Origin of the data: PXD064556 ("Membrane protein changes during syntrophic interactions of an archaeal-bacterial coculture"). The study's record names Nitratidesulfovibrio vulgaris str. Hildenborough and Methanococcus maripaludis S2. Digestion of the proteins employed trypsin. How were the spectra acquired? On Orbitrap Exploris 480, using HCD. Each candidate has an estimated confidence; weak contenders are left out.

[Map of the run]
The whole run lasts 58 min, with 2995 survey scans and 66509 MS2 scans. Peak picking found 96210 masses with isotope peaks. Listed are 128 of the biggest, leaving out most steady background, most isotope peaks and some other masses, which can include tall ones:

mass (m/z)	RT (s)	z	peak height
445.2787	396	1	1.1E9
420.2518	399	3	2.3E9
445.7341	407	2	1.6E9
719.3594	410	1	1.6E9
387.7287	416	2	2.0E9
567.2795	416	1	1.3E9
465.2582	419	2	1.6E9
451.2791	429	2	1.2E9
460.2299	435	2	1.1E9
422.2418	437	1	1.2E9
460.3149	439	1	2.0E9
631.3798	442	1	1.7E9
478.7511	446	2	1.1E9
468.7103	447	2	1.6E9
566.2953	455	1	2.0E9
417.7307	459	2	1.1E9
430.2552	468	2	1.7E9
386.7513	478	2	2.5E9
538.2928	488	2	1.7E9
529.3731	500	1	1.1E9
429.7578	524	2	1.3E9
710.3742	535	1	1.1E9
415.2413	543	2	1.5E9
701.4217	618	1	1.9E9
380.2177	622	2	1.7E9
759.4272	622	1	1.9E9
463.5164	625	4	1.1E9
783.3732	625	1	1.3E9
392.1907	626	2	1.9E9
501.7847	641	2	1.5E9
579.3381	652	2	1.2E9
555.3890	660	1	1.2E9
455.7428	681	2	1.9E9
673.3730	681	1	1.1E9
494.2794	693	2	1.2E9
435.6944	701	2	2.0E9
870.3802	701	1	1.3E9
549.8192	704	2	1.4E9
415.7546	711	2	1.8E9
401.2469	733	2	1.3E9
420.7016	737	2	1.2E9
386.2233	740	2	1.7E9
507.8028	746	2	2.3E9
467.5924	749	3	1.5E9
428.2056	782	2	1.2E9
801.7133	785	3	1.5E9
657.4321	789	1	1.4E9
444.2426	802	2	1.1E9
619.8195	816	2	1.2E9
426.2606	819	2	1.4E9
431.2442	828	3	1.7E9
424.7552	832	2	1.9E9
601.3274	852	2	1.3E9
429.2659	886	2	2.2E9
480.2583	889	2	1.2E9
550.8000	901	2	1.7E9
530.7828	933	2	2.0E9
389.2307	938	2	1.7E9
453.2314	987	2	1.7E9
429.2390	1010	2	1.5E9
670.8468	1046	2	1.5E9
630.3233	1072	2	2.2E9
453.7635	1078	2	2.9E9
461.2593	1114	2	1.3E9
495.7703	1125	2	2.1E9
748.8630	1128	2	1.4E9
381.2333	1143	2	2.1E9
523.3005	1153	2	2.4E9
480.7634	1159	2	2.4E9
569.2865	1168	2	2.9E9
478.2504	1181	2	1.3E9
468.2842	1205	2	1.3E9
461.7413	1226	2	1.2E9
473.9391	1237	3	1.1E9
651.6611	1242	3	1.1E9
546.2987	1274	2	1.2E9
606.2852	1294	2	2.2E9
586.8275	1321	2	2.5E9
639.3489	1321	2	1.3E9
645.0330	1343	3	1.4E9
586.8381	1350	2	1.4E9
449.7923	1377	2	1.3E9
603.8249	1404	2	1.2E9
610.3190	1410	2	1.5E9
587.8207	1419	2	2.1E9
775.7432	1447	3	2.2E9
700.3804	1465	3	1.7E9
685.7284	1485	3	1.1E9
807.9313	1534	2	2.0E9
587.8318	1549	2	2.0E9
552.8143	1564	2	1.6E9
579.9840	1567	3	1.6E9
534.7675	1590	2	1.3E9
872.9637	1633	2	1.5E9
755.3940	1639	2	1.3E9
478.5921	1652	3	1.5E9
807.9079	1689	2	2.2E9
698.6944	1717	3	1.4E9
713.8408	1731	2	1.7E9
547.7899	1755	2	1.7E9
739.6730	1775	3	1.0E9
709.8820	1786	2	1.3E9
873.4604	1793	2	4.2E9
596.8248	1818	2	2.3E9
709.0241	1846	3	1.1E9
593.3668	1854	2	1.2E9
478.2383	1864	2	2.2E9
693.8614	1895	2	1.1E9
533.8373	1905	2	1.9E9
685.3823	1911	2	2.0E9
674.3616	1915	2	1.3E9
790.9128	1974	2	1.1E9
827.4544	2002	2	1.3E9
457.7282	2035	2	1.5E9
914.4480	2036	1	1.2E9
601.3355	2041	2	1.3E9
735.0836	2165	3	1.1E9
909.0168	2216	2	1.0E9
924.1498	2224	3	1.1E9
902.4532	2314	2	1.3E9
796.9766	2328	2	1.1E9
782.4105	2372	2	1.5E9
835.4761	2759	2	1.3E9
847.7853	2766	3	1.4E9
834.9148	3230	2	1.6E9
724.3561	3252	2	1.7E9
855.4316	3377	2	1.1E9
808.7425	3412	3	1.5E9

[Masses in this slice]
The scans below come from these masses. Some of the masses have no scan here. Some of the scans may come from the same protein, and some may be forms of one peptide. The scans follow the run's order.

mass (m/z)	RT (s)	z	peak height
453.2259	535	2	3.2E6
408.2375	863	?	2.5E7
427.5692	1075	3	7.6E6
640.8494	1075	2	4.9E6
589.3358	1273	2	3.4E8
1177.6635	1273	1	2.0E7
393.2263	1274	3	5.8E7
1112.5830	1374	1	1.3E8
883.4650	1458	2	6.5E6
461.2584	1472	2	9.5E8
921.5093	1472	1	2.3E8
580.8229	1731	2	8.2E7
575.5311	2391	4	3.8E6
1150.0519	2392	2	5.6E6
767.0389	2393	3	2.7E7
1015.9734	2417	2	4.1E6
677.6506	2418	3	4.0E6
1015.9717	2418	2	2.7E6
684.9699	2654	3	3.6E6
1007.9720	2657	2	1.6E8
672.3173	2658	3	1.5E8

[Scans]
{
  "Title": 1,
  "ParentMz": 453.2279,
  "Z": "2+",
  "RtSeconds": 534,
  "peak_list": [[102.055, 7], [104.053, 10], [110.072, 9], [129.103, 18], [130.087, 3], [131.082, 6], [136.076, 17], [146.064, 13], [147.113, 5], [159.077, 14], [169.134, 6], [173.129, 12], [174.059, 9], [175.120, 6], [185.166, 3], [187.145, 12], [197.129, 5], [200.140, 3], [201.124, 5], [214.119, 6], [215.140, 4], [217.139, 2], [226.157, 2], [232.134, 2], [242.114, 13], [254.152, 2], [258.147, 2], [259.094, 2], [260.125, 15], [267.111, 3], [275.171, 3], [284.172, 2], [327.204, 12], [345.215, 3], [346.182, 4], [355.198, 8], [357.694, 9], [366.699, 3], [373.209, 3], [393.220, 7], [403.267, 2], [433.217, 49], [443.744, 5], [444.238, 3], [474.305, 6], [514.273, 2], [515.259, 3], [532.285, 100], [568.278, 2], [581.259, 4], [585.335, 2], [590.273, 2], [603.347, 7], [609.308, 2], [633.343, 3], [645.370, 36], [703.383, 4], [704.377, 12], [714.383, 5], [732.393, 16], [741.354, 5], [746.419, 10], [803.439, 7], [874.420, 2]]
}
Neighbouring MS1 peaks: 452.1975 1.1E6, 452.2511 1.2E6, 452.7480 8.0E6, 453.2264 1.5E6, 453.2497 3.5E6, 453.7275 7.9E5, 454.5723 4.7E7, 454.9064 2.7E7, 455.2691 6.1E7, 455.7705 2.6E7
Ion assignments:
147.113,y1
275.171,y2
403.267,y3
474.305,y4
603.347,y5
732.393,y6
366.699,y6^2
174.059,b1
129.103,y1-H2O
130.087,y1-NH3
258.147,y2-NH3
585.335,y5-H2O
714.383,y6-H2O
357.694,y6-H2O^2
146.064,a1
102.055,imm. E
104.053,imm. M
Proposed sequence: (ac)-MEEAKQK
Conf.: 99%
Source protein: Protein DsvD (dsvD, Q46582, Nitratidesulfovibrio vulgaris)
Probably mixed in: TGTIVSNGR, charge 2, m/z 452.75; its peaks: b2 159.077, y1 175.120, b3 260.125, y3 346.182, b4 373.209, y4 433.217, y5 532.285, y6 645.370, y7 746.419, y8 803.439

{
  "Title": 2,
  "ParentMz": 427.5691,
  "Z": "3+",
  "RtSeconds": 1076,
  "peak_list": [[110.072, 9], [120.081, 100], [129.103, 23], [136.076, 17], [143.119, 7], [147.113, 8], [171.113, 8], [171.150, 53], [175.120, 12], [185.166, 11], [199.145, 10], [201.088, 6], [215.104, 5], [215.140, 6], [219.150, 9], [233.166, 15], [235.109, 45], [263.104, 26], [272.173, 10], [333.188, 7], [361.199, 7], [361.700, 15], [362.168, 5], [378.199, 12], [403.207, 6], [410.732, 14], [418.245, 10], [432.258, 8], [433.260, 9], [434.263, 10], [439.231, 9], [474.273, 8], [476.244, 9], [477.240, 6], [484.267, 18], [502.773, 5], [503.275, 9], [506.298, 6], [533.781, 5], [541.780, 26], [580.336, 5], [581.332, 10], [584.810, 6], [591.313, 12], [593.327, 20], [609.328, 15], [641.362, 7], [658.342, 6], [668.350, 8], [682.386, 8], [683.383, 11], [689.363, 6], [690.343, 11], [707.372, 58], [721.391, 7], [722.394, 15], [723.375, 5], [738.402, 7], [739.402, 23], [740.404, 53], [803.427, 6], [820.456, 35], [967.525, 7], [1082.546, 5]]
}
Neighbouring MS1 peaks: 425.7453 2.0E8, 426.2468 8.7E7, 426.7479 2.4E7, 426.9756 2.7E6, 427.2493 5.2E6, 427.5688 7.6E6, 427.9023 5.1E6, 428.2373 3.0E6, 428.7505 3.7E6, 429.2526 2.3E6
Ion assignments:
147.113,y1
378.199,y4
506.298,y5
593.327,y6
707.372,y7
820.456,y8
410.732,y8^2
967.525,y9
484.267,y9^2
1082.546,y10
541.780,y10^2
591.313,y11^2
199.145,b2
129.103,y1-H2O
689.363,y7-H2O
690.343,y7-NH3
803.427,y8-NH3
171.150,a2
215.104,VD internal
235.109,DF-CO internal
263.104,DF internal
120.081,imm. F
Proposed sequence: VVDFLNSKSGSK
Conf.: 99%
Source protein: Protein DsvD (dsvD, Q46582, Nitratidesulfovibrio vulgaris)

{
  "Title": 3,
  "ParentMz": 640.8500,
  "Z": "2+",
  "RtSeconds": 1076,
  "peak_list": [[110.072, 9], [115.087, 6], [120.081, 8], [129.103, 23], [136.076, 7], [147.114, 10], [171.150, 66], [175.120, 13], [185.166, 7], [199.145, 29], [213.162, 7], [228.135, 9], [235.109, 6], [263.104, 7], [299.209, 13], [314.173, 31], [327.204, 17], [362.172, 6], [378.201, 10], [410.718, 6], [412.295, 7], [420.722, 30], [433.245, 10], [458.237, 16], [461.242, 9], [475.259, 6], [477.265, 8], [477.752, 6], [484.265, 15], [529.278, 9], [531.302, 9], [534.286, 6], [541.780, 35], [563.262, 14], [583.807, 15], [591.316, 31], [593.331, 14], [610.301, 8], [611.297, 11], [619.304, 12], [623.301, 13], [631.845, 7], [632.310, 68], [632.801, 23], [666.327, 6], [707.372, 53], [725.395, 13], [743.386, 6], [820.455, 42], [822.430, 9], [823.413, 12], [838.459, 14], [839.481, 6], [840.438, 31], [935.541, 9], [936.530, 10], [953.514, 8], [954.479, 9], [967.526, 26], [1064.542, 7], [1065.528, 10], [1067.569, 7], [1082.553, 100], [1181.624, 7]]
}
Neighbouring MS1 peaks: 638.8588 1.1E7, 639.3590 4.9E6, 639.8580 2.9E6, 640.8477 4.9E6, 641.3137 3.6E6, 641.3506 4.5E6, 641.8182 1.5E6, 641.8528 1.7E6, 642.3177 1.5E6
Same neutral mass as scan 2, at another charge and at about the same time. Shared peaks include scan 2's y6, y7, y8, y9, y9^2, y10, y10^2 and y11^2.
Ion assignments:
147.114,y1
378.201,y4
593.331,y6
707.372,y7
820.455,y8
967.526,y9
484.265,y9^2
1082.553,y10
541.780,y10^2
1181.624,y11
591.316,y11^2
199.145,b2
314.173,b3
461.242,b4
129.103,y1-H2O
475.259,y9-H2O^2
1064.542,y10-H2O
1065.528,y10-NH3
171.150,a2
433.245,a4
631.845,parent-H2O^2
228.135,LN internal
235.109,DF-CO internal
263.104,DF internal
362.172,VDF internal
120.081,imm. F
Proposed sequence: VVDFLNSKSGSK
Conf.: 99%
Source protein: Protein DsvD (dsvD, Q46582, Nitratidesulfovibrio vulgaris)

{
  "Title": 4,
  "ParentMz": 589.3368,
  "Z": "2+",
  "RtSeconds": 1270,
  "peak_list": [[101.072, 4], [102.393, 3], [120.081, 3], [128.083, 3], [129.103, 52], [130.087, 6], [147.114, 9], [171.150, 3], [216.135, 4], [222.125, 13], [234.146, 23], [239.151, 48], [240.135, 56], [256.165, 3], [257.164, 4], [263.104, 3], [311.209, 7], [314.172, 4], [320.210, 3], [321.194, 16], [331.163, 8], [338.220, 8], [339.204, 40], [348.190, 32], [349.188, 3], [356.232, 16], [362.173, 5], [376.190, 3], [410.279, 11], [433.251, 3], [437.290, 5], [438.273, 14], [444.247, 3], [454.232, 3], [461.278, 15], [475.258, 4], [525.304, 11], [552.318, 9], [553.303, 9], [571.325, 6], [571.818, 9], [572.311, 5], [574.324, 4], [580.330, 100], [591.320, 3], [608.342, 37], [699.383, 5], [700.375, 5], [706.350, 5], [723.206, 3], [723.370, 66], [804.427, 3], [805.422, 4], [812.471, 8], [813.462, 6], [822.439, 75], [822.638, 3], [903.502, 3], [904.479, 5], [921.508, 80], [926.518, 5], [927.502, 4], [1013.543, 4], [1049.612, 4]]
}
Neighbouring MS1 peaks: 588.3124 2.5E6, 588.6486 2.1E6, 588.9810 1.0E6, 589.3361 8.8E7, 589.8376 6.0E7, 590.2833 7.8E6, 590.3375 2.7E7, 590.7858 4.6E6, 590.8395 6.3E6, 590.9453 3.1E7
Ion assignments:
147.114,y1
234.146,y2
348.190,y3
461.278,y4
608.342,y5
723.370,y6
822.439,y7
921.508,y8
1049.612,y9
525.304,y9^2
257.164,b2
356.232,b3
129.103,y1-H2O
130.087,y1-NH3
216.135,y2-H2O
331.163,y3-NH3
444.247,y4-NH3
591.320,y5-NH3
706.350,y6-NH3
804.427,y7-H2O
903.502,y8-H2O
904.479,y8-NH3
239.151,b2-H2O
240.135,b2-NH3
338.220,b3-H2O
339.204,b3-NH3
437.290,b4-H2O
438.273,b4-NH3
552.318,b5-H2O
553.303,b5-NH3
699.383,b6-H2O
700.375,b6-NH3
812.471,b7-H2O
813.462,b7-NH3
926.518,b8-H2O
927.502,b8-NH3
1013.543,b9-H2O
101.072,a1
580.330,parent-H2O^2
263.104,DF internal
314.172,VVD internal
362.173,VDF internal
376.190,DFL internal
475.258,VDFL internal
120.081,imm. F
Proposed sequence: QKVVDFLNSK
Conf.: 99%
Source protein: Protein DsvD (dsvD, Q46582, Nitratidesulfovibrio vulgaris)

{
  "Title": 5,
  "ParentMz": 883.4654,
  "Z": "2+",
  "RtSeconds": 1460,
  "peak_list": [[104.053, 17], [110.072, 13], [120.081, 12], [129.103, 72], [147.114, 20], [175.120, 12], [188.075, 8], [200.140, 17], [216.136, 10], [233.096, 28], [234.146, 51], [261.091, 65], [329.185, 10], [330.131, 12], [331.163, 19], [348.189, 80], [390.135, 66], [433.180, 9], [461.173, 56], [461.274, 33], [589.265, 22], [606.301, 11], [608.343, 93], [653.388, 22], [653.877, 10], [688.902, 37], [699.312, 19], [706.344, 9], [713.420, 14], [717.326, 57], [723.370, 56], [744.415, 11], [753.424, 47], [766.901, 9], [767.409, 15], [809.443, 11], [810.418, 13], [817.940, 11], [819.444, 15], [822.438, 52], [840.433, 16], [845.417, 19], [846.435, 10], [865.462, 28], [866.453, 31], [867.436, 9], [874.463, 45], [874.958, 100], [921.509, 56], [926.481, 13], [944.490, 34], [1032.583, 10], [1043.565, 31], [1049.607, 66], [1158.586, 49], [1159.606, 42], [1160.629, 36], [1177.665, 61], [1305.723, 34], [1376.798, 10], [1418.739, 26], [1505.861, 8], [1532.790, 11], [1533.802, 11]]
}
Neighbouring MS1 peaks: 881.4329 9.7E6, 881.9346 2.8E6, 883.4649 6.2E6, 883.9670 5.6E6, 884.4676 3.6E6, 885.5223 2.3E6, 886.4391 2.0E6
Against scan 4, the neutral mass is about 588.26 Da heavier. The peaks in common include that scan's y2, y3, y4, y5, y6, y7, y8 and y9. Moved by the same mass: that scan's b2 to 845.417 (b7 here), b3 to 944.490 (b8 here).
Ion assignments:
147.114,y1
234.146,y2
348.189,y3
461.274,y4
608.343,y5
723.370,y6
822.438,y7
921.509,y8
1049.607,y9
1177.665,y10
653.388,y11^2
1376.798,y12
688.902,y12^2
753.424,y13^2
817.940,y14^2
261.091,b2
390.135,b3
461.173,b4
589.265,b5
717.326,b6
845.417,b7
944.490,b8
1043.565,b9
1158.586,b10
1418.739,b12
1532.790,b13
766.901,b13^2
810.418,b14^2
129.103,y1-H2O
216.136,y2-H2O
331.163,y3-NH3
706.344,y6-NH3
1032.583,y9-NH3
1160.629,y10-NH3
744.415,y13-H2O^2
699.312,b6-H2O
926.481,b8-H2O
233.096,a2
433.180,a4
874.463,parent-H2O^2
874.958,parent-NH3^2
200.140,AK internal
329.185,EAK internal
330.131,EEA internal
104.053,imm. M
120.081,imm. F
767.409,b13^2 13C
1533.802,b13 13C
Proposed sequence: MEEAKQKVVDFLNSK
Conf.: 99%
Source protein: Protein DsvD (dsvD, Q46582, Nitratidesulfovibrio vulgaris)

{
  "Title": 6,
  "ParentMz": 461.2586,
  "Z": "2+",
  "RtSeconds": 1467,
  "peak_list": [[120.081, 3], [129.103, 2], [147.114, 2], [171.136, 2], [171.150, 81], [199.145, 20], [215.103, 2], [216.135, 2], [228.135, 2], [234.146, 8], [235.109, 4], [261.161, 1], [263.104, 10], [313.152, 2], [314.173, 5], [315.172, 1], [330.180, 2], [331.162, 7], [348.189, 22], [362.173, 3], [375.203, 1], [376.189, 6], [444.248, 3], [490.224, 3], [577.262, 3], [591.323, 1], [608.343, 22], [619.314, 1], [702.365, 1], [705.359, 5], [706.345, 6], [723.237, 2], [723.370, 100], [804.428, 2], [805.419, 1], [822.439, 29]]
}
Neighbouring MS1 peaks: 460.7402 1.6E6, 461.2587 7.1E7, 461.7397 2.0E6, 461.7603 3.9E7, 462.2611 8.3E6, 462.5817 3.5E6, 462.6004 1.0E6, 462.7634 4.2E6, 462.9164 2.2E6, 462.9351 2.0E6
Compared with scan 4, this peptide measures about 256.16 Da lighter. The peaks in common include that scan's y1, y2, y3, y5, y6 and y7.
Ion assignments:
147.114,y1
234.146,y2
348.189,y3
608.343,y5
723.370,y6
822.439,y7
199.145,b2
314.173,b3
129.103,y1-H2O
216.135,y2-H2O
330.180,y3-H2O
331.162,y3-NH3
444.248,y4-NH3
705.359,y6-H2O
706.345,y6-NH3
804.428,y7-H2O
805.419,y7-NH3
171.150,a2
215.103,VD internal
228.135,LN internal
235.109,DF-CO internal
261.161,FL internal
263.104,DF internal
362.173,VDF internal
375.203,FLN internal
376.189,DFL internal
120.081,imm. F
Proposed sequence: VVDFLNSK
Conf.: 99%
Source protein: Protein DsvD (dsvD, Q46582, Nitratidesulfovibrio vulgaris)

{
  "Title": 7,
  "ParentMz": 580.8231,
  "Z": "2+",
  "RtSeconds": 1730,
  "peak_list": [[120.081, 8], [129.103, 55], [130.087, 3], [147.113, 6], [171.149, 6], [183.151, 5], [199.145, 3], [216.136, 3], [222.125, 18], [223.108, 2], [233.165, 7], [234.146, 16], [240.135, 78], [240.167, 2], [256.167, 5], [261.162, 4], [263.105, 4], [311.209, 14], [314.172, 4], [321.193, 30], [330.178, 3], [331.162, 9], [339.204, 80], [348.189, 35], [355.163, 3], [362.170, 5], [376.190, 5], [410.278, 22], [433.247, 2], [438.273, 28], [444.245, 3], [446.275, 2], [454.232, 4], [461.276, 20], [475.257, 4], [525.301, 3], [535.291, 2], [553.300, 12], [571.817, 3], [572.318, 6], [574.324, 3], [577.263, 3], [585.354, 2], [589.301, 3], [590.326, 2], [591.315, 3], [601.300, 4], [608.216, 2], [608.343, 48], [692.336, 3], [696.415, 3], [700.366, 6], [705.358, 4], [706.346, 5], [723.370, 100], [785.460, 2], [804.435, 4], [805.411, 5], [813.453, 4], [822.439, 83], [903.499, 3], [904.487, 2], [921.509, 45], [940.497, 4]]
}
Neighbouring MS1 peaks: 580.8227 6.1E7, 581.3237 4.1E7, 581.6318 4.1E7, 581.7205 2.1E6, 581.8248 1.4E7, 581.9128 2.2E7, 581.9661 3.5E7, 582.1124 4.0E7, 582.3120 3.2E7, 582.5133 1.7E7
Compared with scan 4, this peptide measures about 17.03 Da lighter. Shared peaks include scan 4's y2, y3, y4, y5, y6, y7, y8 and y9^2. Moved by the same mass: that scan's b2 to 240.135, b3 to 339.204.
Ion assignments:
147.113,y1
234.146,y2
348.189,y3
461.276,y4
608.343,y5
723.370,y6
822.439,y7
921.509,y8
525.301,y9^2
240.135,b2
339.204,b3
438.273,b4
553.300,b5
700.366,b6
813.453,b7
129.103,y1-H2O
130.087,y1-NH3
216.136,y2-H2O
330.178,y3-H2O
331.162,y3-NH3
444.245,y4-NH3
591.315,y5-NH3
705.358,y6-H2O
706.346,y6-NH3
804.435,y7-H2O
805.411,y7-NH3
903.499,y8-H2O
904.487,y8-NH3
222.125,b2-H2O
223.108,b2-NH3
321.193,b3-H2O
535.291,b5-H2O
311.209,a3
410.278,a4
785.460,a7
571.817,parent-H2O^2
171.149,VV-CO internal
199.145,VV internal
263.105,DF internal
314.172,VVD internal
362.170,VDF internal
376.190,DFL internal
120.081,imm. F
Proposed sequence: (pyro)-QKVVDFLNSK
Conf.: 99%
Source protein: Protein DsvD (dsvD, Q46582, Nitratidesulfovibrio vulgaris)
Probably mixed in: FLVDNDVDEHIASIR, charge 3, m/z 581.63; its peaks: b2 261.162, y4 446.275, b4 475.257, b5 589.301, y6 696.415

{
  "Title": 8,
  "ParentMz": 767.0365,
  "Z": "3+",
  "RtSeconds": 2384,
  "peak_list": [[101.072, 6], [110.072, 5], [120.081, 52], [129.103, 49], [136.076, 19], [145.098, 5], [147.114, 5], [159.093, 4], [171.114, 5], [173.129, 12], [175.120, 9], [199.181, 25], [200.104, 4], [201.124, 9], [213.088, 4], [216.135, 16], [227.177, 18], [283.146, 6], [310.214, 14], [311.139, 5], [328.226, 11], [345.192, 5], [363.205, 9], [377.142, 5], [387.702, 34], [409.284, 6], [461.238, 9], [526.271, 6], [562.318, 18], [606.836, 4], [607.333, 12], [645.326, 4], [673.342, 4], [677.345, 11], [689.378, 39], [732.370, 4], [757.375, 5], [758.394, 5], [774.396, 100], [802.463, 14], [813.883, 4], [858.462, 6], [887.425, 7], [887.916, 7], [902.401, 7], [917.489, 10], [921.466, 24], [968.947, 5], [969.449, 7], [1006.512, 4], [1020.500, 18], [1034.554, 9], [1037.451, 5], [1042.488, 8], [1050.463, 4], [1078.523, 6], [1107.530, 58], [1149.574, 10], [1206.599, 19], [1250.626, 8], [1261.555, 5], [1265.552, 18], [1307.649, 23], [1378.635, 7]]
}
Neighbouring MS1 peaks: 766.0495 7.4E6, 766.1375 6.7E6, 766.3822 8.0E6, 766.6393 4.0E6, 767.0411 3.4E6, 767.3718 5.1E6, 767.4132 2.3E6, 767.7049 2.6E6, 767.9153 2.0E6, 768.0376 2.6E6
Ion assignments:
175.120,y1
562.318,y4
677.345,y5
774.396,y6
387.702,y6^2
921.466,y7
461.238,y7^2
1034.554,y8
1149.574,y9
1250.626,y10
813.883,y13^2
887.425,y14^2
968.947,y15^2
1042.488,y16^2
216.135,b2
363.205,b3
526.271,b4
673.342,b5
902.401,b7
1265.552,b10
1378.635,b11
757.375,y6-NH3
345.192,b3-H2O
213.088,PD internal
283.146,FY-CO internal
311.139,FY internal
101.072,imm. Q
120.081,imm. F
136.076,imm. Y
969.449,y15^2 13C
Proposed sequence: SKFYFNDFTDLFPDMKQR
Conf.: 99%
Source protein: Protein DsvD (dsvD, Q46582, Nitratidesulfovibrio vulgaris)

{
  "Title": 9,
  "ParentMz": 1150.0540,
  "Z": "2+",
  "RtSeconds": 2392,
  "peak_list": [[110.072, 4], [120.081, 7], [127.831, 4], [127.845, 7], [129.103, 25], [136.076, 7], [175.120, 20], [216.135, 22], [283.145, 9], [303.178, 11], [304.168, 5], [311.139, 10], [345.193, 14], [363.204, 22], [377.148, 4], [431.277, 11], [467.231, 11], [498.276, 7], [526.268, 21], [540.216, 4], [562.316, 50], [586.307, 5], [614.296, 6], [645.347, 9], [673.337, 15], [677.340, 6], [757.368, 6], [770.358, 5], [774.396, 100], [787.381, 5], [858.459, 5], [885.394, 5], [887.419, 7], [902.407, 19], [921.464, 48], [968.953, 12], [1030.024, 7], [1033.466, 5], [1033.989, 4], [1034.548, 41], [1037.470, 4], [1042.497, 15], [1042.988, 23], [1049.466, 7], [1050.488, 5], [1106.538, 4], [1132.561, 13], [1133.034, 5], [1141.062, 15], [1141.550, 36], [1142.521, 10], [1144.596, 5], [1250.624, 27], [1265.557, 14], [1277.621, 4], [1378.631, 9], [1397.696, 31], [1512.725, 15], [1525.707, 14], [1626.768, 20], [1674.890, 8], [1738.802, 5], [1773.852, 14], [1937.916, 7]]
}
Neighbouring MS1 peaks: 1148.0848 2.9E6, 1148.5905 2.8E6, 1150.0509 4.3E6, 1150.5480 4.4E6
Same neutral mass as scan 8, in a different charge state and at about the same time. Shared peaks include that scan's y5, y6, y7, y8, y10, y14^2, y15^2 and y16^2.
Ion assignments:
175.120,y1
303.178,y2
431.277,y3
562.316,y4
677.340,y5
774.396,y6
921.464,y7
1034.548,y8
1250.624,y10
1397.696,y11
1512.725,y12
1626.768,y13
887.419,y14^2
968.953,y15^2
1042.497,y16^2
1106.538,y17^2
216.135,b2
363.204,b3
526.268,b4
673.337,b5
787.381,b6
902.407,b7
1265.557,b10
1378.631,b11
1525.707,b12
757.368,y6-NH3
345.193,b3-H2O
770.358,b6-NH3
498.276,a4
645.347,a5
283.145,FY-CO internal
311.139,FY internal
377.148,FND internal
586.307,KFYF internal
120.081,imm. F
136.076,imm. Y
Proposed sequence: SKFYFNDFTDLFPDMKQR
Conf.: 99%
Source protein: Protein DsvD (dsvD, Q46582, Nitratidesulfovibrio vulgaris)

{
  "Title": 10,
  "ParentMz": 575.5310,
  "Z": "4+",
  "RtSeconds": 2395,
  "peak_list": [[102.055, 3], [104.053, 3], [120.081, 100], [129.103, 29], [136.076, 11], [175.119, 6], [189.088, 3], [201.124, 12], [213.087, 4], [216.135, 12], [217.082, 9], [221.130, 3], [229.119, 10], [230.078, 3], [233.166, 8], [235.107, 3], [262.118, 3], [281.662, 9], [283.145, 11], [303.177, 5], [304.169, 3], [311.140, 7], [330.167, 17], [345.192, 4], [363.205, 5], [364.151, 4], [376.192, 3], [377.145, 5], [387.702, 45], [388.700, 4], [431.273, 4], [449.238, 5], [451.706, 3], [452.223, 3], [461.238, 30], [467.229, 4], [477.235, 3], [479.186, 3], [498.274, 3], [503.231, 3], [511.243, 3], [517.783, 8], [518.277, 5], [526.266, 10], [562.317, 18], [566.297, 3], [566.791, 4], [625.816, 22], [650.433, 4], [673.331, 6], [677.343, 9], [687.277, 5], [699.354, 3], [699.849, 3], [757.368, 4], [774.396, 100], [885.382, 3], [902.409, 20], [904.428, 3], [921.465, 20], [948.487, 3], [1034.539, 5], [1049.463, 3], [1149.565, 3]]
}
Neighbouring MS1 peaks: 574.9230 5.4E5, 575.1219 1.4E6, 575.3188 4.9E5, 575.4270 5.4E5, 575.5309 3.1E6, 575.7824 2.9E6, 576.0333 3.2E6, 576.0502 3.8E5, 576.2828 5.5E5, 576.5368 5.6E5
Same neutral mass as scan 9, at another charge and at about the same time. Shared peaks include scan 9's y1, y2, y3, y4, y5, y6, y7 and y8.
Ion assignments:
175.119,y1
303.177,y2
431.273,y3
562.317,y4
281.662,y4^2
677.343,y5
774.396,y6
387.702,y6^2
921.465,y7
461.238,y7^2
1034.539,y8
517.783,y8^2
1149.565,y9
625.816,y10^2
699.354,y11^2
216.135,b2
363.205,b3
526.266,b4
673.331,b5
902.409,b7
451.706,b7^2
1049.463,b8
330.167,y5-H2O^2
757.368,y6-NH3
904.428,y7-NH3
452.223,y7-H2O^2
345.192,b3-H2O
885.382,b7-NH3
498.274,a4
189.088,TD-CO internal
201.124,DL-CO internal
213.087,PD internal
217.082,TD internal
229.119,DL internal
230.078,ND internal
262.118,FN internal
283.145,FY-CO internal
311.140,FY internal
364.151,DFT internal
376.192,DLF internal
377.145,FND internal
477.235,FTDL internal
503.231,DMKQ internal
104.053,imm. M
120.081,imm. F
136.076,imm. Y
Proposed sequence: SKFYFNDFTDLFPDMKQR
Conf.: 99%
Source protein: Protein DsvD (dsvD, Q46582, Nitratidesulfovibrio vulgaris)

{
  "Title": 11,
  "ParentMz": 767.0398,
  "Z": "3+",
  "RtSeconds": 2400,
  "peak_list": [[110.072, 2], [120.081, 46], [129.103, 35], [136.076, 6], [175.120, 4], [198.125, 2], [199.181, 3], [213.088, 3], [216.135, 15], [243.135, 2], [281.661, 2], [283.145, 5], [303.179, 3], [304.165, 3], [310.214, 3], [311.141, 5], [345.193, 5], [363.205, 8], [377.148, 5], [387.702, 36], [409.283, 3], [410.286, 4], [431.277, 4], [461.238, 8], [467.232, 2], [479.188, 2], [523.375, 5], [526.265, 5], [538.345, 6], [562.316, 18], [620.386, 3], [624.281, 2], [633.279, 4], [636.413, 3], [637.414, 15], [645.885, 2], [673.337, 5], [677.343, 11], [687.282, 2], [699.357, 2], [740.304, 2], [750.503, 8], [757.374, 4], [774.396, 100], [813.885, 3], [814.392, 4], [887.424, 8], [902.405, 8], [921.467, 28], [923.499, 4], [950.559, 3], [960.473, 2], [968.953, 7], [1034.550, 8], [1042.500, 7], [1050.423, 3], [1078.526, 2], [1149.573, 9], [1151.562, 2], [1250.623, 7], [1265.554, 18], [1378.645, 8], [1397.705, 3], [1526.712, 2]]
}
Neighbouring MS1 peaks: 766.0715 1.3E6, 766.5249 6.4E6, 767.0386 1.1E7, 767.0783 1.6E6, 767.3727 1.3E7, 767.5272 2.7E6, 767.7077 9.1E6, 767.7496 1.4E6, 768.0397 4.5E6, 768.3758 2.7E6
Same neutral mass as scan 10, in a different charge state and at about the same time. Recurring here: that scan's y5, y6, y6^2, y7, y7^2, y8, y9 and y11^2.
Ion assignments:
175.120,y1
303.179,y2
431.277,y3
562.316,y4
281.661,y4^2
677.343,y5
774.396,y6
387.702,y6^2
921.467,y7
461.238,y7^2
1034.550,y8
1149.573,y9
1250.623,y10
1397.705,y11
699.357,y11^2
813.885,y13^2
887.424,y14^2
968.953,y15^2
216.135,b2
363.205,b3
526.265,b4
673.337,b5
902.405,b7
1265.554,b10
633.279,b10^2
1378.645,b11
757.374,y6-NH3
198.125,b2-H2O
345.193,b3-H2O
624.281,b10-H2O^2
213.088,PD internal
283.145,FY-CO internal
311.141,FY internal
377.148,FND internal
120.081,imm. F
136.076,imm. Y
814.392,y13^2 13C
Proposed sequence: SKFYFNDFTDLFPDMKQR
Conf.: 99%
Source protein: Protein DsvD (dsvD, Q46582, Nitratidesulfovibrio vulgaris)

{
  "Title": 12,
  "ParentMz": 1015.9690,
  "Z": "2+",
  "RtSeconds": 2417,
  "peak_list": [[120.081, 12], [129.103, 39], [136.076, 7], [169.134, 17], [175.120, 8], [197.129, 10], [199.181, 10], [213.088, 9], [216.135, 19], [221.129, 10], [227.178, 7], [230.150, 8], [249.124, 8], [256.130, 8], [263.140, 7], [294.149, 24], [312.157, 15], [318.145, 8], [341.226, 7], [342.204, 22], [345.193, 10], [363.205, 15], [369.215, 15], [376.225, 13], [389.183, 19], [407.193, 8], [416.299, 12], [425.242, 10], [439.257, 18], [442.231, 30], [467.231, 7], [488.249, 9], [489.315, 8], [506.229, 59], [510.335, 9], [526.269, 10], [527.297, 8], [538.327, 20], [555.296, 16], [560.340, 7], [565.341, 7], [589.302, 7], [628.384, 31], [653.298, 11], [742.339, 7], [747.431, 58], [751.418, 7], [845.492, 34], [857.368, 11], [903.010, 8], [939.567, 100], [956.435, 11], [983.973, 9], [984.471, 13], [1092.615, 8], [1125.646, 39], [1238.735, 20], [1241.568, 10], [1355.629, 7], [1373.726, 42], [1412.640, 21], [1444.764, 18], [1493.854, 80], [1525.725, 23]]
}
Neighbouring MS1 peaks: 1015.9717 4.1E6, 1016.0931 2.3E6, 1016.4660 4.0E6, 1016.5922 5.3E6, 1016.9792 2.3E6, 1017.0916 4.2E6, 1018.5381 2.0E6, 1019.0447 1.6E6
Relative to scan 8, the neutral mass is about 268.16 Da lighter. The peaks in common include that scan's b2, b3 and b4. Moved by the same mass: that scan's y4 to 294.149 (y2 here), y6 to 506.229 (y4 here), y7 to 653.298 (y5 here).
Ion assignments:
294.149,y2
506.229,y4
653.298,y5
216.135,b2
363.205,b3
526.269,b4
129.103,y1-H2O
230.150,y2-CH4SO
442.231,y4-CH4SO
589.302,y5-CH4SO
345.193,b3-H2O
983.973,parent-CH4SO^2
120.081,imm. F
136.076,imm. Y
984.471,parent-CH4SO^2 13C
Proposed sequence: SKFYFNDFTDLFPDM(ox)K
Conf.: 90%
Source protein: Protein DsvD (dsvD, Q46582, Nitratidesulfovibrio vulgaris)
Probably mixed in: ILDPVPSALWPTIPDKLR, charge 2, m/z 1016.09; its peaks: y1 175.120, b2 227.178, b3 342.204, y3 416.299, b4 439.257, b5 538.327, y5 628.384, y8 939.567, b10 1092.615, y9 1125.646, y10 1238.735, y13 1493.854

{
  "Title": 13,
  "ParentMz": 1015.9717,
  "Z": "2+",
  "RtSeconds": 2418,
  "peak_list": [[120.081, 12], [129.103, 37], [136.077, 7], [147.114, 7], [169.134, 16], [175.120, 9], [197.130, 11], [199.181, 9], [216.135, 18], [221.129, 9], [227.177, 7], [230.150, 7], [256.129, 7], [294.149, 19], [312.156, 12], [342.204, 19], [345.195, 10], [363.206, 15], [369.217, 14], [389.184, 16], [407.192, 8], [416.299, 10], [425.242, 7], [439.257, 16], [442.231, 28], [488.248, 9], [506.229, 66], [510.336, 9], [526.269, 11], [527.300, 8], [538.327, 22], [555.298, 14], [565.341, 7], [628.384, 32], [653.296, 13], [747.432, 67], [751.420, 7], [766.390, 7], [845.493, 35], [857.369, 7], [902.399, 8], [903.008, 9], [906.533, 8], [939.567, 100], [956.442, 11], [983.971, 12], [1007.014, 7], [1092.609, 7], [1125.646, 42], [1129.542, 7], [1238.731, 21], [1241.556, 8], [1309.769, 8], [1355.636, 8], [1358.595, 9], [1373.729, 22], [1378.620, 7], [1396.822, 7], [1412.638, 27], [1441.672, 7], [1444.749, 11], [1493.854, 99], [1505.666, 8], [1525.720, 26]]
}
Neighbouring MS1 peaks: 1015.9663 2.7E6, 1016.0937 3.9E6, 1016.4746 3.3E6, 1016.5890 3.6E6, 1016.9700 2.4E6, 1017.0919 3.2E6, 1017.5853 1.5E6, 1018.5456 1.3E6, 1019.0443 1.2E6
The same precursor as scan 12 and at about the same time. Recurring here: scan 12's b2, b3, b4, y2, y4 and y5.
Ion assignments:
147.114,y1
294.149,y2
506.229,y4
653.296,y5
766.390,y6
1129.542,y9
1358.595,y11
1505.666,y12
216.135,b2
363.206,b3
526.269,b4
902.399,b7
1378.620,b11
1525.720,b12
129.103,y1-H2O
230.150,y2-CH4SO
442.231,y4-CH4SO
1441.672,y12-CH4SO
345.195,b3-H2O
983.971,parent-CH4SO^2
120.081,imm. F
136.077,imm. Y
Proposed sequence: SKFYFNDFTDLFPDM(ox)K
Conf.: 99%
Source protein: Protein DsvD (dsvD, Q46582, Nitratidesulfovibrio vulgaris)
Probably mixed in: ILDPVPSALWPTIPDKLR, charge 2, m/z 1016.09; its peaks: y1 175.120, b2 227.177, b3 342.204, y3 416.299, b4 439.257, b5 538.327, y5 628.384, b9 906.533, y8 939.567, b10 1092.609, y9 1125.646, y10 1238.731, y11 1309.769, y13 1493.854

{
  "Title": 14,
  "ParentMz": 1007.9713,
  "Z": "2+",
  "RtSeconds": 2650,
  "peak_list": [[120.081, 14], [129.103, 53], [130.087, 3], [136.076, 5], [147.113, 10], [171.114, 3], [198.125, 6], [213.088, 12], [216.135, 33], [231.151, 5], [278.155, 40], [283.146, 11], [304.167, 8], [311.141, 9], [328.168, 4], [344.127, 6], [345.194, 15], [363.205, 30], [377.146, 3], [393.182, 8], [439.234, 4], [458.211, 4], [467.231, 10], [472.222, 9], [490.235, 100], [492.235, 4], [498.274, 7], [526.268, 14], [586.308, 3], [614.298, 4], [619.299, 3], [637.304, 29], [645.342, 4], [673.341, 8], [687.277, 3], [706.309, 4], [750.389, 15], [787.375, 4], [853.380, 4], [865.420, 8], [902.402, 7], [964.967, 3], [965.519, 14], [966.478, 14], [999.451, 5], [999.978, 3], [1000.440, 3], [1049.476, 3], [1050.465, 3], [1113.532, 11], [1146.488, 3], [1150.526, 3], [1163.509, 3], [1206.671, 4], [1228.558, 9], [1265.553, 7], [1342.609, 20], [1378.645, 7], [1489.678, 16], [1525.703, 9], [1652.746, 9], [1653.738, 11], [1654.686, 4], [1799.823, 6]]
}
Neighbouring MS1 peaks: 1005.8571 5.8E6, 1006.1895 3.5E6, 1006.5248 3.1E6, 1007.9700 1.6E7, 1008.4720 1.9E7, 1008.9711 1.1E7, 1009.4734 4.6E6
Compared with scan 12, this peptide measures about 16.00 Da lighter. Shared peaks include that scan's b2, b3 and b4. Shifted by that mass: scan 12's y2 to 278.155, y4 to 490.235, y5 to 637.304.
Ion assignments:
147.113,y1
278.155,y2
393.182,y3
490.235,y4
637.304,y5
750.389,y6
865.420,y7
966.478,y8
1113.532,y9
1228.558,y10
1342.609,y11
1489.678,y12
1652.746,y13
1799.823,y14
216.135,b2
363.205,b3
526.268,b4
673.341,b5
787.375,b6
902.402,b7
1049.476,b8
1150.526,b9
1265.553,b10
1378.645,b11
1525.703,b12
129.103,y1-H2O
130.087,y1-NH3
472.222,y4-H2O
619.299,y5-H2O
198.125,b2-H2O
345.194,b3-H2O
498.274,a4
645.342,a5
999.451,parent-NH3^2
213.088,PD internal
283.146,FY-CO internal
311.141,FY internal
344.127,PDM internal
377.146,FND internal
439.234,KFY internal
458.211,FYF internal
586.308,KFYF internal
120.081,imm. F
136.076,imm. Y
1653.738,y13 13C
Proposed sequence: SKFYFNDFTDLFPDMK
Conf.: 99%
Source protein: Protein DsvD (dsvD, Q46582, Nitratidesulfovibrio vulgaris)

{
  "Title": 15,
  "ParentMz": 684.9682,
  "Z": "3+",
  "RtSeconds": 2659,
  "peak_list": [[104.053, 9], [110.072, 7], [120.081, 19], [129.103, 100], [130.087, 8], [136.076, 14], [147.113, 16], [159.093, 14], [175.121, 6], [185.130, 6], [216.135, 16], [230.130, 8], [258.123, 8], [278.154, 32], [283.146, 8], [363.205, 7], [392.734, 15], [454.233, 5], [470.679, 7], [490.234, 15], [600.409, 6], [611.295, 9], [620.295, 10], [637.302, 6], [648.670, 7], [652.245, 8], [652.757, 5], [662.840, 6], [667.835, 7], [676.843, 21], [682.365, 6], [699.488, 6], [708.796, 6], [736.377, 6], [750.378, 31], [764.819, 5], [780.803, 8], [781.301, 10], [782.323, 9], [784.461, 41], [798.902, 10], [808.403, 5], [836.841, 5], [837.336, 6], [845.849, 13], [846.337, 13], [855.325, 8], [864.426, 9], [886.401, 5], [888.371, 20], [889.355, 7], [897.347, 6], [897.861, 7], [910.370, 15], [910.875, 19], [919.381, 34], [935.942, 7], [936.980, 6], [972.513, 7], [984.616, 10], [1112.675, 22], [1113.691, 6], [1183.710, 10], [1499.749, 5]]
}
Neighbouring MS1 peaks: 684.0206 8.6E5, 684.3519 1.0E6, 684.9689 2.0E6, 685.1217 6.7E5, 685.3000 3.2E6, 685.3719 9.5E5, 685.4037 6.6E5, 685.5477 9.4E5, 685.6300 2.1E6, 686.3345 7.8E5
Ion assignments:
147.113,y1
278.154,y2
490.234,y4
637.302,y5
845.849,y13^2
919.381,y14^2
216.135,b2
363.205,b3
708.796,b11^2
782.323,b12^2
888.371,b14^2
129.103,y1-H2O
130.087,y1-NH3
836.841,y13-H2O^2
837.336,y13-NH3^2
910.370,y14-H2O^2
910.875,y14-NH3^2
104.053,imm. M
120.081,imm. F
136.076,imm. Y
Proposed sequence: SKFYFNDFTDLFPDMK and a calcium ion in place of two protons (+37.947 Da), position not fixed by the fragments
Conf.: 40%
Source protein: Protein DsvD (dsvD, Q46582, Nitratidesulfovibrio vulgaris), if the peptide is right

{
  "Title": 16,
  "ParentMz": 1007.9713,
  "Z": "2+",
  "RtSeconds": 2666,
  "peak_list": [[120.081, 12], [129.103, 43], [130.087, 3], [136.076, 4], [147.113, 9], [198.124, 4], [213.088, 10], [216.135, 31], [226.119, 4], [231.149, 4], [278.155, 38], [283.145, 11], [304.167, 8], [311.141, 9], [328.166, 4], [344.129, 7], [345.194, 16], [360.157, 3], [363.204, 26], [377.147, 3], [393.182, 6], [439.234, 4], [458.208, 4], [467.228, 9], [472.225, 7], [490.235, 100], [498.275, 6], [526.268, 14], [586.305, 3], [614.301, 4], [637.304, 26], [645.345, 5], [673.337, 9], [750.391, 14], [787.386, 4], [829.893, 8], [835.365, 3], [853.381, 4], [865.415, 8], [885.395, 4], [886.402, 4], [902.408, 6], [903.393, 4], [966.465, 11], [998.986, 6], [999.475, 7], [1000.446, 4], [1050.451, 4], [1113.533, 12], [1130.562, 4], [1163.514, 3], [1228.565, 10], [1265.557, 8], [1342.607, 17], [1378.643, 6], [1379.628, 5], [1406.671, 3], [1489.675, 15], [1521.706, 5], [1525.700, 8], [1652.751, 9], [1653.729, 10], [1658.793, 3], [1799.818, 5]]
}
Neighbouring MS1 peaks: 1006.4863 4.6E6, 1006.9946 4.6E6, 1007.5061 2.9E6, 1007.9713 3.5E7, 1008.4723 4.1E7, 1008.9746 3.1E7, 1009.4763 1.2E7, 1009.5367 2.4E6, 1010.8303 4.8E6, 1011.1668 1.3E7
The same precursor as scan 14 and at about the same time. Recurring here: scan 14's y7, y8, y9, y10, y11, y12, y13 and y14.
Ion assignments:
147.113,y1
278.155,y2
393.182,y3
490.235,y4
637.304,y5
750.391,y6
865.415,y7
966.465,y8
1113.533,y9
1228.565,y10
1342.607,y11
1489.675,y12
1652.751,y13
1799.818,y14
216.135,b2
363.204,b3
526.268,b4
673.337,b5
787.386,b6
902.408,b7
1265.557,b10
1378.643,b11
1525.700,b12
129.103,y1-H2O
130.087,y1-NH3
472.225,y4-H2O
198.124,b2-H2O
345.194,b3-H2O
498.275,a4
645.345,a5
213.088,PD internal
283.145,FY-CO internal
311.141,FY internal
344.129,PDM internal
360.157,FPD internal
377.147,FND internal
439.234,KFY internal
458.208,FYF internal
586.305,KFYF internal
120.081,imm. F
136.076,imm. Y
Proposed sequence: SKFYFNDFTDLFPDMK
Conf.: 99%
Source protein: Protein DsvD (dsvD, Q46582, Nitratidesulfovibrio vulgaris)

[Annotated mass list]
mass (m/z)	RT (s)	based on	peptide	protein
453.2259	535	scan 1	(ac)-MEEAKQK	dsvD
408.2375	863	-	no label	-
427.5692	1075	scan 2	VVDFLNSKSGSK	dsvD
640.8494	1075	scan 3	VVDFLNSKSGSK	dsvD
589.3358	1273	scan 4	QKVVDFLNSK	dsvD
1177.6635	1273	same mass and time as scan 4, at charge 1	QKVVDFLNSK	dsvD
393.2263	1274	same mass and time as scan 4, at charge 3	QKVVDFLNSK	dsvD
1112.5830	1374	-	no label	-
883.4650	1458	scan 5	MEEAKQKVVDFLNSK	dsvD
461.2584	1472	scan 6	VVDFLNSK	dsvD
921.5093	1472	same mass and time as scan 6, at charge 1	VVDFLNSK	dsvD
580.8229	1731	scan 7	(pyro)-QKVVDFLNSK	dsvD
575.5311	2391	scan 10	SKFYFNDFTDLFPDMKQR	dsvD
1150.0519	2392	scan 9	SKFYFNDFTDLFPDMKQR	dsvD
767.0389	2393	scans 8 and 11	SKFYFNDFTDLFPDMKQR	dsvD
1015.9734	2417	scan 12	SKFYFNDFTDLFPDM(ox)K	dsvD
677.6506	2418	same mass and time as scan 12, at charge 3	SKFYFNDFTDLFPDM(ox)K	dsvD
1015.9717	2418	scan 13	SKFYFNDFTDLFPDM(ox)K	dsvD
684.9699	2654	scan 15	SKFYFNDFTDLFPDMK, carrying a calcium ion in place of two protons (+37.947 Da) at an undetermined site (only a guess)	dsvD, if the peptide is right
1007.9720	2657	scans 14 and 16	SKFYFNDFTDLFPDMK	dsvD
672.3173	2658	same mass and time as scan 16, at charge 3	SKFYFNDFTDLFPDMK	dsvD

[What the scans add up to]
- Scans 1, 2, 3, 4, 5, 6, 7, 8, 9, 10, 11, 12, 13, 14 and 16: 7 peptides of Protein DsvD (dsvD, Q46582, Nitratidesulfovibrio vulgaris). These scans cover residues 1-37 of its 78 residues. Scan 15 may belong here too.